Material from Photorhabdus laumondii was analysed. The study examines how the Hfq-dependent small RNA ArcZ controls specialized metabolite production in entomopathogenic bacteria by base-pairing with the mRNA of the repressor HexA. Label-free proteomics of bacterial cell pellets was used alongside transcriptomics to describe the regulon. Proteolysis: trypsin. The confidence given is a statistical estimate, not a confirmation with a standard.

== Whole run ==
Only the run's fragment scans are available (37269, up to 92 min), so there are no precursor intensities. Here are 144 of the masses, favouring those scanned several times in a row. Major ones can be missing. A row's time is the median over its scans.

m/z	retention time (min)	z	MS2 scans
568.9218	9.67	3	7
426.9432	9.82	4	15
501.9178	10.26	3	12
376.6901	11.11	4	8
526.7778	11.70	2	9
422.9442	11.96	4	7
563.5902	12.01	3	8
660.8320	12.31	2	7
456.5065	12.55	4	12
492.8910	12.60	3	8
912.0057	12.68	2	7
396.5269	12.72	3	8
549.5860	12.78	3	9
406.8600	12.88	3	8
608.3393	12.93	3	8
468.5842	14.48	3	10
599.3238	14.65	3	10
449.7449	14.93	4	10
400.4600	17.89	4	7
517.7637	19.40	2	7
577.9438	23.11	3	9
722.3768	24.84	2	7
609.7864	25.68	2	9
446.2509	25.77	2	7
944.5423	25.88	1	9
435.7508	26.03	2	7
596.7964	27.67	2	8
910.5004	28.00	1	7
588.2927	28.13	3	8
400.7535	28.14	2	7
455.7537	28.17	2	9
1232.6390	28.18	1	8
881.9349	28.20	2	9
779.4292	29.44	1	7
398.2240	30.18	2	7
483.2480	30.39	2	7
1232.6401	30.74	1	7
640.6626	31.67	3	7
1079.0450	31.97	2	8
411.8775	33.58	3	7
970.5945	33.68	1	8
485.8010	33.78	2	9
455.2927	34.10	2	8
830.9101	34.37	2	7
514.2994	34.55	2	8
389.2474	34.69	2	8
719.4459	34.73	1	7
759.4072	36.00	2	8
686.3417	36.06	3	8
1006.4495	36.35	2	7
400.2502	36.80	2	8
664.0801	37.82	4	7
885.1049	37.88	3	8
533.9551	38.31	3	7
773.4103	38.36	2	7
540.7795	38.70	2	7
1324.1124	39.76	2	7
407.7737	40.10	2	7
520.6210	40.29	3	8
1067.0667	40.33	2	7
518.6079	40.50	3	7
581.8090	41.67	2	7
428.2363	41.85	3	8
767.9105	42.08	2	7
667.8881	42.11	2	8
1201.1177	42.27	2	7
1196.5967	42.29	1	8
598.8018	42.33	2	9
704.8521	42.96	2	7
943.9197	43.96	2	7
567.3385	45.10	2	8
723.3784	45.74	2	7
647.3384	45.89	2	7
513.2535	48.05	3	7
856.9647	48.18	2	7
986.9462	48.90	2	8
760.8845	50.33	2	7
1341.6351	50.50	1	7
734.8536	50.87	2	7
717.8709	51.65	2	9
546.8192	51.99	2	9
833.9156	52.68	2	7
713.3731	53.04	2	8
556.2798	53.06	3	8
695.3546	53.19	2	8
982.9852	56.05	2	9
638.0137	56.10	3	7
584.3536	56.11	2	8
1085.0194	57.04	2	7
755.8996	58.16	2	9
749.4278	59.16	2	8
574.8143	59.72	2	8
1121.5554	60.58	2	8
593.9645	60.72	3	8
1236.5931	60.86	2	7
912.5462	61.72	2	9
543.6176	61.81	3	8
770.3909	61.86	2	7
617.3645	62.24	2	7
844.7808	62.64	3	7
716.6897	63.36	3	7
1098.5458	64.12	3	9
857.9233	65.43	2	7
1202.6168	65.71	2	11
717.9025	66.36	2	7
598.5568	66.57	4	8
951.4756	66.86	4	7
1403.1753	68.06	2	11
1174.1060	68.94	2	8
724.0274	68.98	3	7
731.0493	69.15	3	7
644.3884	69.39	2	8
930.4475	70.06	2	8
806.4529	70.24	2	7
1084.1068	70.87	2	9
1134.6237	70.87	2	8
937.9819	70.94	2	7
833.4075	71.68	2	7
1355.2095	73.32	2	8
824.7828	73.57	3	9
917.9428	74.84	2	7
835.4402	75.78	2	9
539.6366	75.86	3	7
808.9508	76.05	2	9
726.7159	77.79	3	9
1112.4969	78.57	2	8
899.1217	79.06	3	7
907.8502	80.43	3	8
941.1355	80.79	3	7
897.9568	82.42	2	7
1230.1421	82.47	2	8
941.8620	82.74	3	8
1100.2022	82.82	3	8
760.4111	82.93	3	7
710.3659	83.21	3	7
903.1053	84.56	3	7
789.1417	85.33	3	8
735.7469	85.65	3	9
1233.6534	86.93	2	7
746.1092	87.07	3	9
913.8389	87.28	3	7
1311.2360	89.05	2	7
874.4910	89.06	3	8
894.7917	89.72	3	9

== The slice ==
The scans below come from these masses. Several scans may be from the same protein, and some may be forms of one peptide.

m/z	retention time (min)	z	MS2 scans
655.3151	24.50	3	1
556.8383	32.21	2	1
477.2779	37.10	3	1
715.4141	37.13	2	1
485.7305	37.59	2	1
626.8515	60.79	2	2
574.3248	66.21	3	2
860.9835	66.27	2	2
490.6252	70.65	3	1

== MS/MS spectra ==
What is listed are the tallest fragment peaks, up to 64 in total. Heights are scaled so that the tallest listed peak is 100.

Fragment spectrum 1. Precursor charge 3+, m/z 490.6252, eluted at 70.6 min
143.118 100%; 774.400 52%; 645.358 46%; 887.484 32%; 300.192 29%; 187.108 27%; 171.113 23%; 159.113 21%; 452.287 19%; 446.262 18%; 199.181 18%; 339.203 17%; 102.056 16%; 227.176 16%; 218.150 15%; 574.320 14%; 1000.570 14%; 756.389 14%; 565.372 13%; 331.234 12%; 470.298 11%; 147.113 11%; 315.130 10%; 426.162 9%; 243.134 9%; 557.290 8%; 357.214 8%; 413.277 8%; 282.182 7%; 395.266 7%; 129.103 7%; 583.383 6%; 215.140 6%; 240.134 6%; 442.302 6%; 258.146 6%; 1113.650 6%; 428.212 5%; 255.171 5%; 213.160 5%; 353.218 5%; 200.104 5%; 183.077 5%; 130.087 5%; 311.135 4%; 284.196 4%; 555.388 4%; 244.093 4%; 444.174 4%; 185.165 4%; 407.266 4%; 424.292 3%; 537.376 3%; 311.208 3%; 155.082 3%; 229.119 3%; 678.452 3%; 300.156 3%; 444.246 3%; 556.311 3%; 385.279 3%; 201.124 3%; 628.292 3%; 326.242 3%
Call: GLSVLLLEAQDLAK
Probability: 99%
Annotation: 147.113 (y1), 218.150 (y2), 331.234 (y3), 446.262 (y4), 574.320 (y5), 645.358 (y6), 774.400 (y7), 887.484 (y8), 444.246 (y8++), 1000.570 (y9), 1113.650 (y10), 171.113 (b2), 258.146 (b3), 357.214 (b4), 470.298 (b5), 583.383 (b6), 129.103 (y1-H2O), 130.087 (y1-NH3), 201.124 (y2-NH3), 556.311 (y5-H2O), 557.290 (y5-NH3), 756.389 (y7-H2O), 240.134 (b3-H2O), 339.203 (b4-H2O), 452.287 (b5-H2O), 565.372 (b6-H2O), 678.452 (b7-H2O), 143.118 (a2), 442.302 (a5), 555.388 (a6), 159.113 (int SV-CO), 185.165 (int VL-CO), 187.108 (int SV), 199.181 (int LL-CO), 200.104 (int AQ), 213.160 (int VL), 215.140 (int LE-CO), 227.176 (int LL), 229.119 (int DL), 243.134 (int LE), 244.093 (int QD), 282.182 (int LSV-H2O), 300.156 (int DLA), 300.192 (int LSV), 315.130 (int AQD), 326.242 (int VLL), 413.277 (int LSVL), 428.212 (int AQDL), 444.174 (int EAQD), 102.056 (Imm-E)

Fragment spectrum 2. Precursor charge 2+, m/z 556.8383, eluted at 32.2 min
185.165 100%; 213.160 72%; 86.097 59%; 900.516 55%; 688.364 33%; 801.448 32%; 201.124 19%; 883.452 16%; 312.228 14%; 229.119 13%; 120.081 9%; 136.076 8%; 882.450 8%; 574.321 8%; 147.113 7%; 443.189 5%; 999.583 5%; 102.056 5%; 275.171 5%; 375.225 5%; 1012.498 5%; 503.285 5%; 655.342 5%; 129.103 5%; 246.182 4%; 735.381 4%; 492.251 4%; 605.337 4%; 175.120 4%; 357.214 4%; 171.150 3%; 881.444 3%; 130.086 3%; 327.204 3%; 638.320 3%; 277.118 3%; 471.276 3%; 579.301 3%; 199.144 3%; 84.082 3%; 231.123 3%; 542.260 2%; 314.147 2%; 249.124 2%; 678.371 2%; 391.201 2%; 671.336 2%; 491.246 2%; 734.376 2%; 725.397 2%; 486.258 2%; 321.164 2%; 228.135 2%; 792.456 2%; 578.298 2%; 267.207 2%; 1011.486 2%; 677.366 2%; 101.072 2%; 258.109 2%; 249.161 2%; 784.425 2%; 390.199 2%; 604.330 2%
Call: LVVLNAQEVK
Probability: 99%
Annotation: 147.113 (y1), 246.182 (y2), 375.225 (y3), 503.285 (y4), 574.321 (y5), 688.364 (y6), 801.448 (y7), 900.516 (y8), 999.583 (y9), 213.160 (b2), 312.228 (b3), 129.103 (y1-H2O), 130.086 (y1-NH3), 357.214 (y3-H2O), 486.258 (y4-NH3), 671.336 (y6-NH3), 784.425 (y7-NH3), 185.165 (a2), 171.150 (int VV-CO), 199.144 (int VV), 201.124 (int EV-CO), 228.135 (int LN), 229.119 (int EV), 258.109 (int QE), 314.147 (int NAQ), 327.204 (int VLN), 443.189 (int NAQE), 84.082 (Imm-K-NH3), 86.097 (Imm-L/I), 101.072 (Imm-Q), 102.056 (Imm-E)

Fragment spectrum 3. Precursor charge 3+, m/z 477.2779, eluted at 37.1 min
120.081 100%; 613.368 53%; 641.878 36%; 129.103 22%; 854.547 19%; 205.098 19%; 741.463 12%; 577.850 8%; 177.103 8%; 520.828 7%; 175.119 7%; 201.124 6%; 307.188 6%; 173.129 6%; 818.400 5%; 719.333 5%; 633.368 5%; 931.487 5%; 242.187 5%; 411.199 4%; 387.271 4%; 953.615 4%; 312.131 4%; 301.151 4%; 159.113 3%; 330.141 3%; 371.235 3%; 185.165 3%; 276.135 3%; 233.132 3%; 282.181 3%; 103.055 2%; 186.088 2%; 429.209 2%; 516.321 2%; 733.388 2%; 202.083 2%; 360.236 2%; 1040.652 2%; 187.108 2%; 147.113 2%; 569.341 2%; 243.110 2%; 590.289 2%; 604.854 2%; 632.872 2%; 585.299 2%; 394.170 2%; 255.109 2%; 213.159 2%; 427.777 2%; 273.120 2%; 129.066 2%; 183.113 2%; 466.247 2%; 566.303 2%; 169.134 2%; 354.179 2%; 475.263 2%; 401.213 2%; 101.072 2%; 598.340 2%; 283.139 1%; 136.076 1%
Call: FGANSVLKPELVR
Probability: 99%
Annotation: 175.119 (y1), 387.271 (y3), 613.368 (y5), 307.188 (y5++), 741.463 (y6), 371.235 (y6++), 854.547 (y7), 427.777 (y7++), 953.615 (y8), 1040.652 (y9), 520.828 (y9++), 577.850 (y10++), 641.878 (y12++), 205.098 (b2), 276.135 (b3), 569.341 (y10-NH3++), 604.854 (y11-NH3++), 632.872 (y12-H2O++), 633.368 (y12-NH3++), 177.103 (a2), 101.072 (int GA-CO), 129.066 (int GA), 159.113 (int SV-CO), 185.165 (int VL-CO), 186.088 (int AN), 187.108 (int SV), 202.083 (int NS), 213.159 (int VL), 242.187 (int LK), 243.110 (int GAN), 255.109 (int ANS-H2O), 273.120 (int ANS), 283.139 (int NSV-H2O), 301.151 (int NSV), 330.141 (int GANS), 120.081 (Imm-F)

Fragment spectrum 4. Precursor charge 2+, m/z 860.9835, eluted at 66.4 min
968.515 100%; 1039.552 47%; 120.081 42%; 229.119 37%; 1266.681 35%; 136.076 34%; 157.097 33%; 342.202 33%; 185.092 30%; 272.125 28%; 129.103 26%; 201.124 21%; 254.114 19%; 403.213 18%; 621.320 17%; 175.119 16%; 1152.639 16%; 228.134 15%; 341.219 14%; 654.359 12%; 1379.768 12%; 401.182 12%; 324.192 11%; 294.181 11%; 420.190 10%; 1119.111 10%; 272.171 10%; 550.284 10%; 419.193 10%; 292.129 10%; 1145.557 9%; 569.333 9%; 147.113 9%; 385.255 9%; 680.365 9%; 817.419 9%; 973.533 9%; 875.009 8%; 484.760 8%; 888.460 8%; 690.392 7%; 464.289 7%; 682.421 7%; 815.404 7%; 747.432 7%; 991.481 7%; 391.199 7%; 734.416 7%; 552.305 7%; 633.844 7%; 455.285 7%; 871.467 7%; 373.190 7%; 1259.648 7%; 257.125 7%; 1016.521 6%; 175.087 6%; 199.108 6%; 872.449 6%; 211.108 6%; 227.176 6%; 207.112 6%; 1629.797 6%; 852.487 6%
Call: EVLLNLAPHIAFPMR
Probability: 99%
Annotation: 175.119 (y1), 403.213 (y3), 550.284 (y4), 621.320 (y5), 871.467 (y7), 968.515 (y8), 484.760 (y8++), 1039.552 (y9), 1152.639 (y10), 1266.681 (y11), 633.844 (y11++), 1379.768 (y12), 690.392 (y12++), 229.119 (b2), 342.202 (b3), 455.285 (b4), 569.333 (b5), 682.421 (b6), 211.108 (b2-H2O), 324.192 (b3-H2O), 552.305 (b5-NH3), 201.124 (a2), 227.176 (int LL), 228.134 (int LN), 341.219 (int LLN), 120.081 (Imm-F)

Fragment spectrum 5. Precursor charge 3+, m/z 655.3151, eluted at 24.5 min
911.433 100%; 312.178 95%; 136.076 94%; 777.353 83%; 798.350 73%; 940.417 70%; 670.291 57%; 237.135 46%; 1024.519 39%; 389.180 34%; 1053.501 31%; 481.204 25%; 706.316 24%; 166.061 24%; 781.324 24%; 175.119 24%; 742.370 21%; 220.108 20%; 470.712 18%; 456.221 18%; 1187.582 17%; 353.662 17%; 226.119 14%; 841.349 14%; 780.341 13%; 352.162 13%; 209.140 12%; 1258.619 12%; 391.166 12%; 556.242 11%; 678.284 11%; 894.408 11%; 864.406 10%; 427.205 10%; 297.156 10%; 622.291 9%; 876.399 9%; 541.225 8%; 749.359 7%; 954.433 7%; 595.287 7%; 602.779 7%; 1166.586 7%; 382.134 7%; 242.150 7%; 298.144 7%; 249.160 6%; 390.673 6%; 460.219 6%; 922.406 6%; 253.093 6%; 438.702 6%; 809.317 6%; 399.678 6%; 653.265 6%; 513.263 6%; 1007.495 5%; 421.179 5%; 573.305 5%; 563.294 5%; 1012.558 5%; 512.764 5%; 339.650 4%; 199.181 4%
Call: VHDEPQAYILQNEDHR
Probability: 99%
Annotation: 175.119 (y1), 312.178 (y2), 427.205 (y3), 556.242 (y4), 670.291 (y5), 798.350 (y6), 399.678 (y6++), 911.433 (y7), 456.221 (y7++), 1024.519 (y8), 512.764 (y8++), 1187.582 (y9), 1258.619 (y10), 742.370 (y12++), 864.406 (y14++), 622.291 (y15+++), 237.135 (b2), 352.162 (b3), 481.204 (b4), 706.316 (b6), 353.662 (b6++), 777.353 (b7), 389.180 (b7++), 940.417 (b8), 470.712 (b8++), 1053.501 (b9), 1166.586 (b10), 653.265 (y5-NH3), 780.341 (y6-H2O), 781.324 (y6-NH3), 390.673 (y6-H2O++), 391.166 (y6-NH3++), 894.408 (y7-NH3), 1007.495 (y8-NH3), 922.406 (b8-H2O), 209.140 (a2), 749.359 (a7), 226.119 (int PQ), 242.150 (int LQ), 253.093 (int HD), 297.156 (int PQA), 382.134 (int HDE), 460.219 (int PQAY), 573.305 (int PQAYI), 136.076 (Imm-Y), 513.263 (y8++ 13C)

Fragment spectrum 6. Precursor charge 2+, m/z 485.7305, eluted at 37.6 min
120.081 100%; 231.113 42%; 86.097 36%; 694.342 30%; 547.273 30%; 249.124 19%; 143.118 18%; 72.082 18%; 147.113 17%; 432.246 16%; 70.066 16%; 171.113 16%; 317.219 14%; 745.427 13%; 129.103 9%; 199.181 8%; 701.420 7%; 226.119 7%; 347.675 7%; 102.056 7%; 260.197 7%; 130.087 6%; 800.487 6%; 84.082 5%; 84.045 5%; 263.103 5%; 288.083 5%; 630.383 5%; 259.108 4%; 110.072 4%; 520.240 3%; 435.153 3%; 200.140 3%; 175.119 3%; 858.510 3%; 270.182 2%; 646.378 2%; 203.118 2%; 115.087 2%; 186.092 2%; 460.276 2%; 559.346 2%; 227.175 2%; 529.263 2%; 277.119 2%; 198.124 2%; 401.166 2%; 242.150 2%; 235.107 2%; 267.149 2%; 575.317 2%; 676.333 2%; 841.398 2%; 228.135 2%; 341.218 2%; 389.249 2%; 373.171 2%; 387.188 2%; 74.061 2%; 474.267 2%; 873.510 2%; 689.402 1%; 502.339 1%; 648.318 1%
Call: EFFDDGLK
Probability: 99%
Annotation: 147.113 (y1), 260.197 (y2), 317.219 (y3), 432.246 (y4), 547.273 (y5), 694.342 (y6), 347.675 (y6++), 277.119 (b2), 129.103 (y1-H2O), 130.087 (y1-NH3), 529.263 (y5-H2O), 676.333 (y6-H2O), 259.108 (b2-H2O), 102.056 (a1), 249.124 (a2), 143.118 (int GL-CO), 171.113 (int GL), 235.107 (int FD-CO), 263.103 (int FD), 288.083 (int DDG), 401.166 (int DDGL), 435.153 (int FDDG), 84.045 (Imm-E-H2O), 84.082 (Imm-K-NH3), 86.097 (Imm-L/I), 120.081 (Imm-F)
Likely co-fragmented peptide: ILNEITLR, 2+, precursor 486.30. Ions: 175.119 (y1), 227.175 (b2), 341.218 (b3), 389.249 (y3), 502.339 (y4), 745.427 (y6), 858.510 (y7)

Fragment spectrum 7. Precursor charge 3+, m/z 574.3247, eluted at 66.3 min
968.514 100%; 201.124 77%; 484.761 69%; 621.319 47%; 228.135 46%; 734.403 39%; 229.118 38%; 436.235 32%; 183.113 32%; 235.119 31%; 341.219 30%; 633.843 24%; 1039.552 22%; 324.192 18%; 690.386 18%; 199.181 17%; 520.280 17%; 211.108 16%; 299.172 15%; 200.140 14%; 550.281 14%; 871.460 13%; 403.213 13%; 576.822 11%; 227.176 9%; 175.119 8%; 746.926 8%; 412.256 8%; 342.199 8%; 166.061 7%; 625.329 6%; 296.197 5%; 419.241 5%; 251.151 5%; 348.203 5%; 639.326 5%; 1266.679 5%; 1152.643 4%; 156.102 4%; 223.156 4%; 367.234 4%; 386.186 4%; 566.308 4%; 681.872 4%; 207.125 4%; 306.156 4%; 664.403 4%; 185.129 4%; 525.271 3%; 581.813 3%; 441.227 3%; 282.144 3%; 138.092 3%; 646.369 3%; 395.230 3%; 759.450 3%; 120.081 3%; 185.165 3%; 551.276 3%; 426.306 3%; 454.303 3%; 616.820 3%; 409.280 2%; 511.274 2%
Same neutral mass as scan 4, at another charge and at about the same time. Recurring here: that scan's y7, y8, y8++, y9, y10, y11, y11++ and y12++.
Call: EVLLNLAPHIAFPMR
Probability: 99%
Annotation: 175.119 (y1), 403.213 (y3), 550.281 (y4), 621.319 (y5), 734.403 (y6), 871.460 (y7), 436.235 (y7++), 968.514 (y8), 484.761 (y8++), 1039.552 (y9), 520.280 (y9++), 1152.643 (y10), 576.822 (y10++), 1266.679 (y11), 633.843 (y11++), 690.386 (y12++), 746.926 (y13++), 229.118 (b2), 386.186 (y3-NH3), 625.329 (y11-NH3++), 681.872 (y12-NH3++), 211.108 (b2-H2O), 324.192 (b3-H2O), 664.403 (b6-H2O), 201.124 (a2), 185.129 (int LA), 199.181 (int LL-CO), 200.140 (int LN-CO), 207.125 (int PH-CO), 223.156 (int HI-CO), 227.176 (int LL), 228.135 (int LN), 235.119 (int PH), 251.151 (int HI), 299.172 (int NLA), 306.156 (int APH), 341.219 (int LLN), 348.203 (int PHI), 412.256 (int LNLA), 419.241 (int LAPH), 454.303 (int LLNL), 566.308 (int PHIAF), 120.081 (Imm-F), 551.276 (y4 13C)

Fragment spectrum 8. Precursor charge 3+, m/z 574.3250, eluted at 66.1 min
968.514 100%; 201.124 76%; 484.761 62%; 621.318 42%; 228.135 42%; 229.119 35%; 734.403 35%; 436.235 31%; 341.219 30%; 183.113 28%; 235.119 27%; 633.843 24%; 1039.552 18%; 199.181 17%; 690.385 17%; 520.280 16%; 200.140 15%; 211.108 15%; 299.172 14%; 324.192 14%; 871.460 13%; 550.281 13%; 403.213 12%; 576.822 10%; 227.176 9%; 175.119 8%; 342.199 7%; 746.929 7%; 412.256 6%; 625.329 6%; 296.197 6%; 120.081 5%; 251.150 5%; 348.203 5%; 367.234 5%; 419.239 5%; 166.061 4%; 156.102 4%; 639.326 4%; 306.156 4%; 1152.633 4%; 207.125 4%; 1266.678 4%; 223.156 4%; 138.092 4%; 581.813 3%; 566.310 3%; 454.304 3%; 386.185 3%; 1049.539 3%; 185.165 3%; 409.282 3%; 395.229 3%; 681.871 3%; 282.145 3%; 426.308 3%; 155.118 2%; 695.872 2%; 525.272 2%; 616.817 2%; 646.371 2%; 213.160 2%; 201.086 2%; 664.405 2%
Same neutral mass as scan 4, at another charge and at about the same time. Shared peaks include scan 4's y7, y8, y8++, y9, y10, y11, y11++ and y12++.
Call: EVLLNLAPHIAFPMR
Probability: 99%
Annotation: 175.119 (y1), 403.213 (y3), 550.281 (y4), 621.318 (y5), 734.403 (y6), 871.460 (y7), 436.235 (y7++), 968.514 (y8), 484.761 (y8++), 1039.552 (y9), 520.280 (y9++), 1152.633 (y10), 576.822 (y10++), 1266.678 (y11), 633.843 (y11++), 690.385 (y12++), 746.929 (y13++), 229.119 (b2), 342.199 (b3), 386.185 (y3-NH3), 625.329 (y11-NH3++), 681.871 (y12-NH3++), 211.108 (b2-H2O), 324.192 (b3-H2O), 664.405 (b6-H2O), 201.124 (a2), 185.165 (int VL-CO), 199.181 (int LL-CO), 200.140 (int LN-CO), 207.125 (int PH-CO), 213.160 (int VL), 223.156 (int HI-CO), 227.176 (int LL), 228.135 (int LN), 235.119 (int PH), 251.150 (int HI), 299.172 (int NLA), 306.156 (int APH), 341.219 (int LLN), 348.203 (int PHI), 412.256 (int LNLA), 419.239 (int LAPH), 454.304 (int LLNL), 566.310 (int PHIAF), 120.081 (Imm-F)

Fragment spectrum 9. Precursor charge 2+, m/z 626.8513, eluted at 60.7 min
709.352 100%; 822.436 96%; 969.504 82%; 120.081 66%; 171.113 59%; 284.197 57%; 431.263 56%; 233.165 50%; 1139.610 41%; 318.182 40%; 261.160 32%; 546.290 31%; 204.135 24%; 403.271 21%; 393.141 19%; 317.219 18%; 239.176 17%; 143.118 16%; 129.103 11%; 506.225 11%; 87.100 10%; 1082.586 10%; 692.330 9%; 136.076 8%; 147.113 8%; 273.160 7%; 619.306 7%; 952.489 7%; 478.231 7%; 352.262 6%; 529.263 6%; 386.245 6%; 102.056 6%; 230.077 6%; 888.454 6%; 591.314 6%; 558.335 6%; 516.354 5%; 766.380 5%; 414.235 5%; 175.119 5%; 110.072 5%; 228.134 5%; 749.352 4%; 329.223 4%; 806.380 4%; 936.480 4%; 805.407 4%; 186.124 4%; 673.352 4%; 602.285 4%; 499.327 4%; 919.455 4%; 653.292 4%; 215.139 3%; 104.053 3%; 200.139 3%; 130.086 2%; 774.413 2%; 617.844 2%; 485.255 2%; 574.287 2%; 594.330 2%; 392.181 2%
Call: IGLFLYDNLGK
Probability: 99%
Annotation: 147.113 (y1), 204.135 (y2), 317.219 (y3), 546.290 (y5), 709.352 (y6), 969.504 (y8), 485.255 (y8++), 1082.586 (y9), 1139.610 (y10), 171.113 (b2), 284.197 (b3), 431.263 (b4), 822.436 (b7), 936.480 (b8), 129.103 (y1-H2O), 130.086 (y1-NH3), 186.124 (y2-H2O), 414.235 (y4-NH3), 529.263 (y5-NH3), 692.330 (y6-NH3), 805.407 (y7-NH3), 919.455 (b8-NH3), 143.118 (a2), 403.271 (a4), 617.844 (parent-H2O++), 200.139 (int NL-CO), 228.134 (int NL), 230.077 (int DN), 233.165 (int LF-CO), 261.160 (int LF), 318.182 (int GLF), 392.181 (int LYD), 393.141 (int YDN), 506.225 (int LYDN), 120.081 (Imm-F), 136.076 (Imm-Y)

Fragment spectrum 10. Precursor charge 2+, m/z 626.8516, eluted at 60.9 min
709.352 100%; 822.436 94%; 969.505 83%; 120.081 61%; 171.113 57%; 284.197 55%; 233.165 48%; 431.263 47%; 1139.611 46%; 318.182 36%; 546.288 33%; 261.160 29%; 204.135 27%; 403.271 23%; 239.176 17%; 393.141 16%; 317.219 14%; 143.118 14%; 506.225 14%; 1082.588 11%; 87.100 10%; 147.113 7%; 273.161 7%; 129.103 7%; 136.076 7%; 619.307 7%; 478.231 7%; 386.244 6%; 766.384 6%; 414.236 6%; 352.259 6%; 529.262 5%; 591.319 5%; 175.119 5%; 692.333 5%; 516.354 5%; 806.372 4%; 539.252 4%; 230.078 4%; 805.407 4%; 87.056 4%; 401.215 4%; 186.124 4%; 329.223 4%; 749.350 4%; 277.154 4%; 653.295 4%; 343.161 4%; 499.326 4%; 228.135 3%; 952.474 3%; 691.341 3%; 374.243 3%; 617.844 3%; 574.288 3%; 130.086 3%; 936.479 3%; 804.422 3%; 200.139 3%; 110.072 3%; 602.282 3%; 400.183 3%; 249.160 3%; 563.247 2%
Same precursor as scan 9 and at about the same time. Recurring here: that scan's y1, y2, y3, y5, y6, y8, y9 and y10.
Call: IGLFLYDNLGK
Probability: 99%
Annotation: 147.113 (y1), 204.135 (y2), 317.219 (y3), 546.288 (y5), 709.352 (y6), 969.505 (y8), 1082.588 (y9), 1139.611 (y10), 171.113 (b2), 284.197 (b3), 431.263 (b4), 822.436 (b7), 936.479 (b8), 129.103 (y1-H2O), 130.086 (y1-NH3), 186.124 (y2-H2O), 414.236 (y4-NH3), 529.262 (y5-NH3), 691.341 (y6-H2O), 805.407 (y7-NH3), 952.474 (y8-NH3), 143.118 (a2), 403.271 (a4), 617.844 (parent-H2O++), 200.139 (int NL-CO), 228.135 (int NL), 230.078 (int DN), 233.165 (int LF-CO), 249.160 (int LY-CO), 261.160 (int LF), 277.154 (int LY), 318.182 (int GLF), 343.161 (int DNL), 374.243 (int LFL), 393.141 (int YDN), 400.183 (int DNLG), 506.225 (int LYDN), 539.252 (int FLYD), 87.056 (Imm-N), 120.081 (Imm-F), 136.076 (Imm-Y)

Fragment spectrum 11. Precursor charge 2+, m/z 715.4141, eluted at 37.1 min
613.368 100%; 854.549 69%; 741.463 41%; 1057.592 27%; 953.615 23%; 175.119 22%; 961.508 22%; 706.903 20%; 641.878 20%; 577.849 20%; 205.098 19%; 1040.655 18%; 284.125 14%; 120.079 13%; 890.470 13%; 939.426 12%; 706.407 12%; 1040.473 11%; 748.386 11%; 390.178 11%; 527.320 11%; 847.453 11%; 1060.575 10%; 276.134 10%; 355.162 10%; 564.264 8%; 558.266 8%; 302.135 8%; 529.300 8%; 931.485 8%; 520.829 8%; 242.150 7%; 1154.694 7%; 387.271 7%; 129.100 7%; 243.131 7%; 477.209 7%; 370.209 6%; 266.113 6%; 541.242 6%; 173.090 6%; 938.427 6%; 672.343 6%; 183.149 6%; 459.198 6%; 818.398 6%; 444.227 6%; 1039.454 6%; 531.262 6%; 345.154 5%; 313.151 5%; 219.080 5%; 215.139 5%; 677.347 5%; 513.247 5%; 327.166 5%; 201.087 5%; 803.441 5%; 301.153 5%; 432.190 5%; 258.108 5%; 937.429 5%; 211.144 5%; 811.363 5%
The same neutral mass as scan 3, in a different charge state and at about the same time. Recurring here: scan 3's y5, y6, y7, y8, y9, y9++, y10++ and y12++.
Call: FGANSVLKPELVR
Probability: 99%
Annotation: 175.119 (y1), 387.271 (y3), 613.368 (y5), 741.463 (y6), 854.549 (y7), 953.615 (y8), 1040.655 (y9), 520.829 (y9++), 1154.694 (y10), 577.849 (y10++), 641.878 (y12++), 205.098 (b2), 276.134 (b3), 390.178 (b4), 477.209 (b5), 459.198 (b5-H2O), 558.266 (b6-H2O), 672.343 (b7-NH3), 706.407 (parent-H2O++), 706.903 (parent-NH3++), 215.139 (int EL-CO), 243.131 (int EL), 301.153 (int NSV), 120.079 (Imm-F)

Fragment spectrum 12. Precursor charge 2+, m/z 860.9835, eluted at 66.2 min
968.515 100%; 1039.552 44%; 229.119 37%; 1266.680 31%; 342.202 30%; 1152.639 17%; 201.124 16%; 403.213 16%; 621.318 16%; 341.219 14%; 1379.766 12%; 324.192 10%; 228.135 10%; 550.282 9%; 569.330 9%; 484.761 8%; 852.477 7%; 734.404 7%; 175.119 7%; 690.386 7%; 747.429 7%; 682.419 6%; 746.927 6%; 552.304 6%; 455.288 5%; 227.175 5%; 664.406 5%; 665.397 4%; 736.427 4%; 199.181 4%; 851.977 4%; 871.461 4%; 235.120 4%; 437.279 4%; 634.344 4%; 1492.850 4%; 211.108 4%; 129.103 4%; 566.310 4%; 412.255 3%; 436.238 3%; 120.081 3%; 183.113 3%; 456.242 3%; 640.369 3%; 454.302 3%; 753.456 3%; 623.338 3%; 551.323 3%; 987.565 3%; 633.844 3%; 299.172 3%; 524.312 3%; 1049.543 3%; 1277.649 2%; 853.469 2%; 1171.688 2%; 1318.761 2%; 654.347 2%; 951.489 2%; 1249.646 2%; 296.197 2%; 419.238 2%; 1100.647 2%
Same precursor as scan 4 and at about the same time. The peaks in common include that scan's y8, y8++, y9, y10, y11, y11++, y12 and y12++.
Call: EVLLNLAPHIAFPMR
Probability: 99%
Annotation: 175.119 (y1), 403.213 (y3), 550.282 (y4), 621.318 (y5), 734.404 (y6), 871.461 (y7), 436.238 (y7++), 968.515 (y8), 484.761 (y8++), 1039.552 (y9), 1152.639 (y10), 1266.680 (y11), 633.844 (y11++), 1379.766 (y12), 690.386 (y12++), 1492.850 (y13), 746.927 (y13++), 229.119 (b2), 342.202 (b3), 455.288 (b4), 569.330 (b5), 682.419 (b6), 753.456 (b7), 987.565 (b9), 1100.647 (b10), 1171.688 (b11), 1318.761 (b12), 951.489 (y8-NH3), 1249.646 (y11-NH3), 211.108 (b2-H2O), 324.192 (b3-H2O), 437.279 (b4-H2O), 551.323 (b5-H2O), 552.304 (b5-NH3), 664.406 (b6-H2O), 736.427 (b7-NH3), 201.124 (a2), 851.977 (parent-H2O++), 852.477 (parent-NH3++), 199.181 (int LL-CO), 227.175 (int LL), 228.135 (int LN), 235.120 (int PH), 299.172 (int NLA), 341.219 (int LLN), 412.255 (int LNLA), 419.238 (int LAPH), 454.302 (int LLNL), 566.310 (int PHIAF), 120.081 (Imm-F), 634.344 (y11++ 13C), 747.429 (y13++ 13C)

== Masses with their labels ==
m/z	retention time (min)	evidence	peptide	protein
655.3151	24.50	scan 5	VHDEPQAYILQNEDHR	Glycerol-3-phosphate dehydrogenase (A0A6L9JSN5)
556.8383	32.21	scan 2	LVVLNAQEVK	Glycerol-3-phosphate dehydrogenase (A0A6L9JSN5)
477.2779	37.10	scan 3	FGANSVLKPELVR	Glycerol-3-phosphate dehydrogenase (A0A6L9JSN5)
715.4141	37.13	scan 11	FGANSVLKPELVR	Glycerol-3-phosphate dehydrogenase (A0A6L9JSN5)
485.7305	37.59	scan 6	EFFDDGLK	Glycerol-3-phosphate dehydrogenase (A0A6L9JSN5)
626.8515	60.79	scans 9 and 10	IGLFLYDNLGK	Glycerol-3-phosphate dehydrogenase (A0A6L9JSN5)
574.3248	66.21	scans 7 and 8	EVLLNLAPHIAFPMR	Glycerol-3-phosphate dehydrogenase (A0A6L9JSN5)
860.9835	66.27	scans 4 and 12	EVLLNLAPHIAFPMR	Glycerol-3-phosphate dehydrogenase (A0A6L9JSN5)
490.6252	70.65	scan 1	GLSVLLLEAQDLAK	Glycerol-3-phosphate dehydrogenase (A0A6L9JSN5)

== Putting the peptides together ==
- Scans 1, 2, 3, 4, 5, 6, 7, 8, 9, 10, 11 and 12: 7 peptides of Glycerol-3-phosphate dehydrogenase (GPY51_18665, A0A6L9JSN5). These scans cover residues 26-39, 72-86, 103-113, 125-137, 151-160, 212-219 and 239-254 of its 500 residues.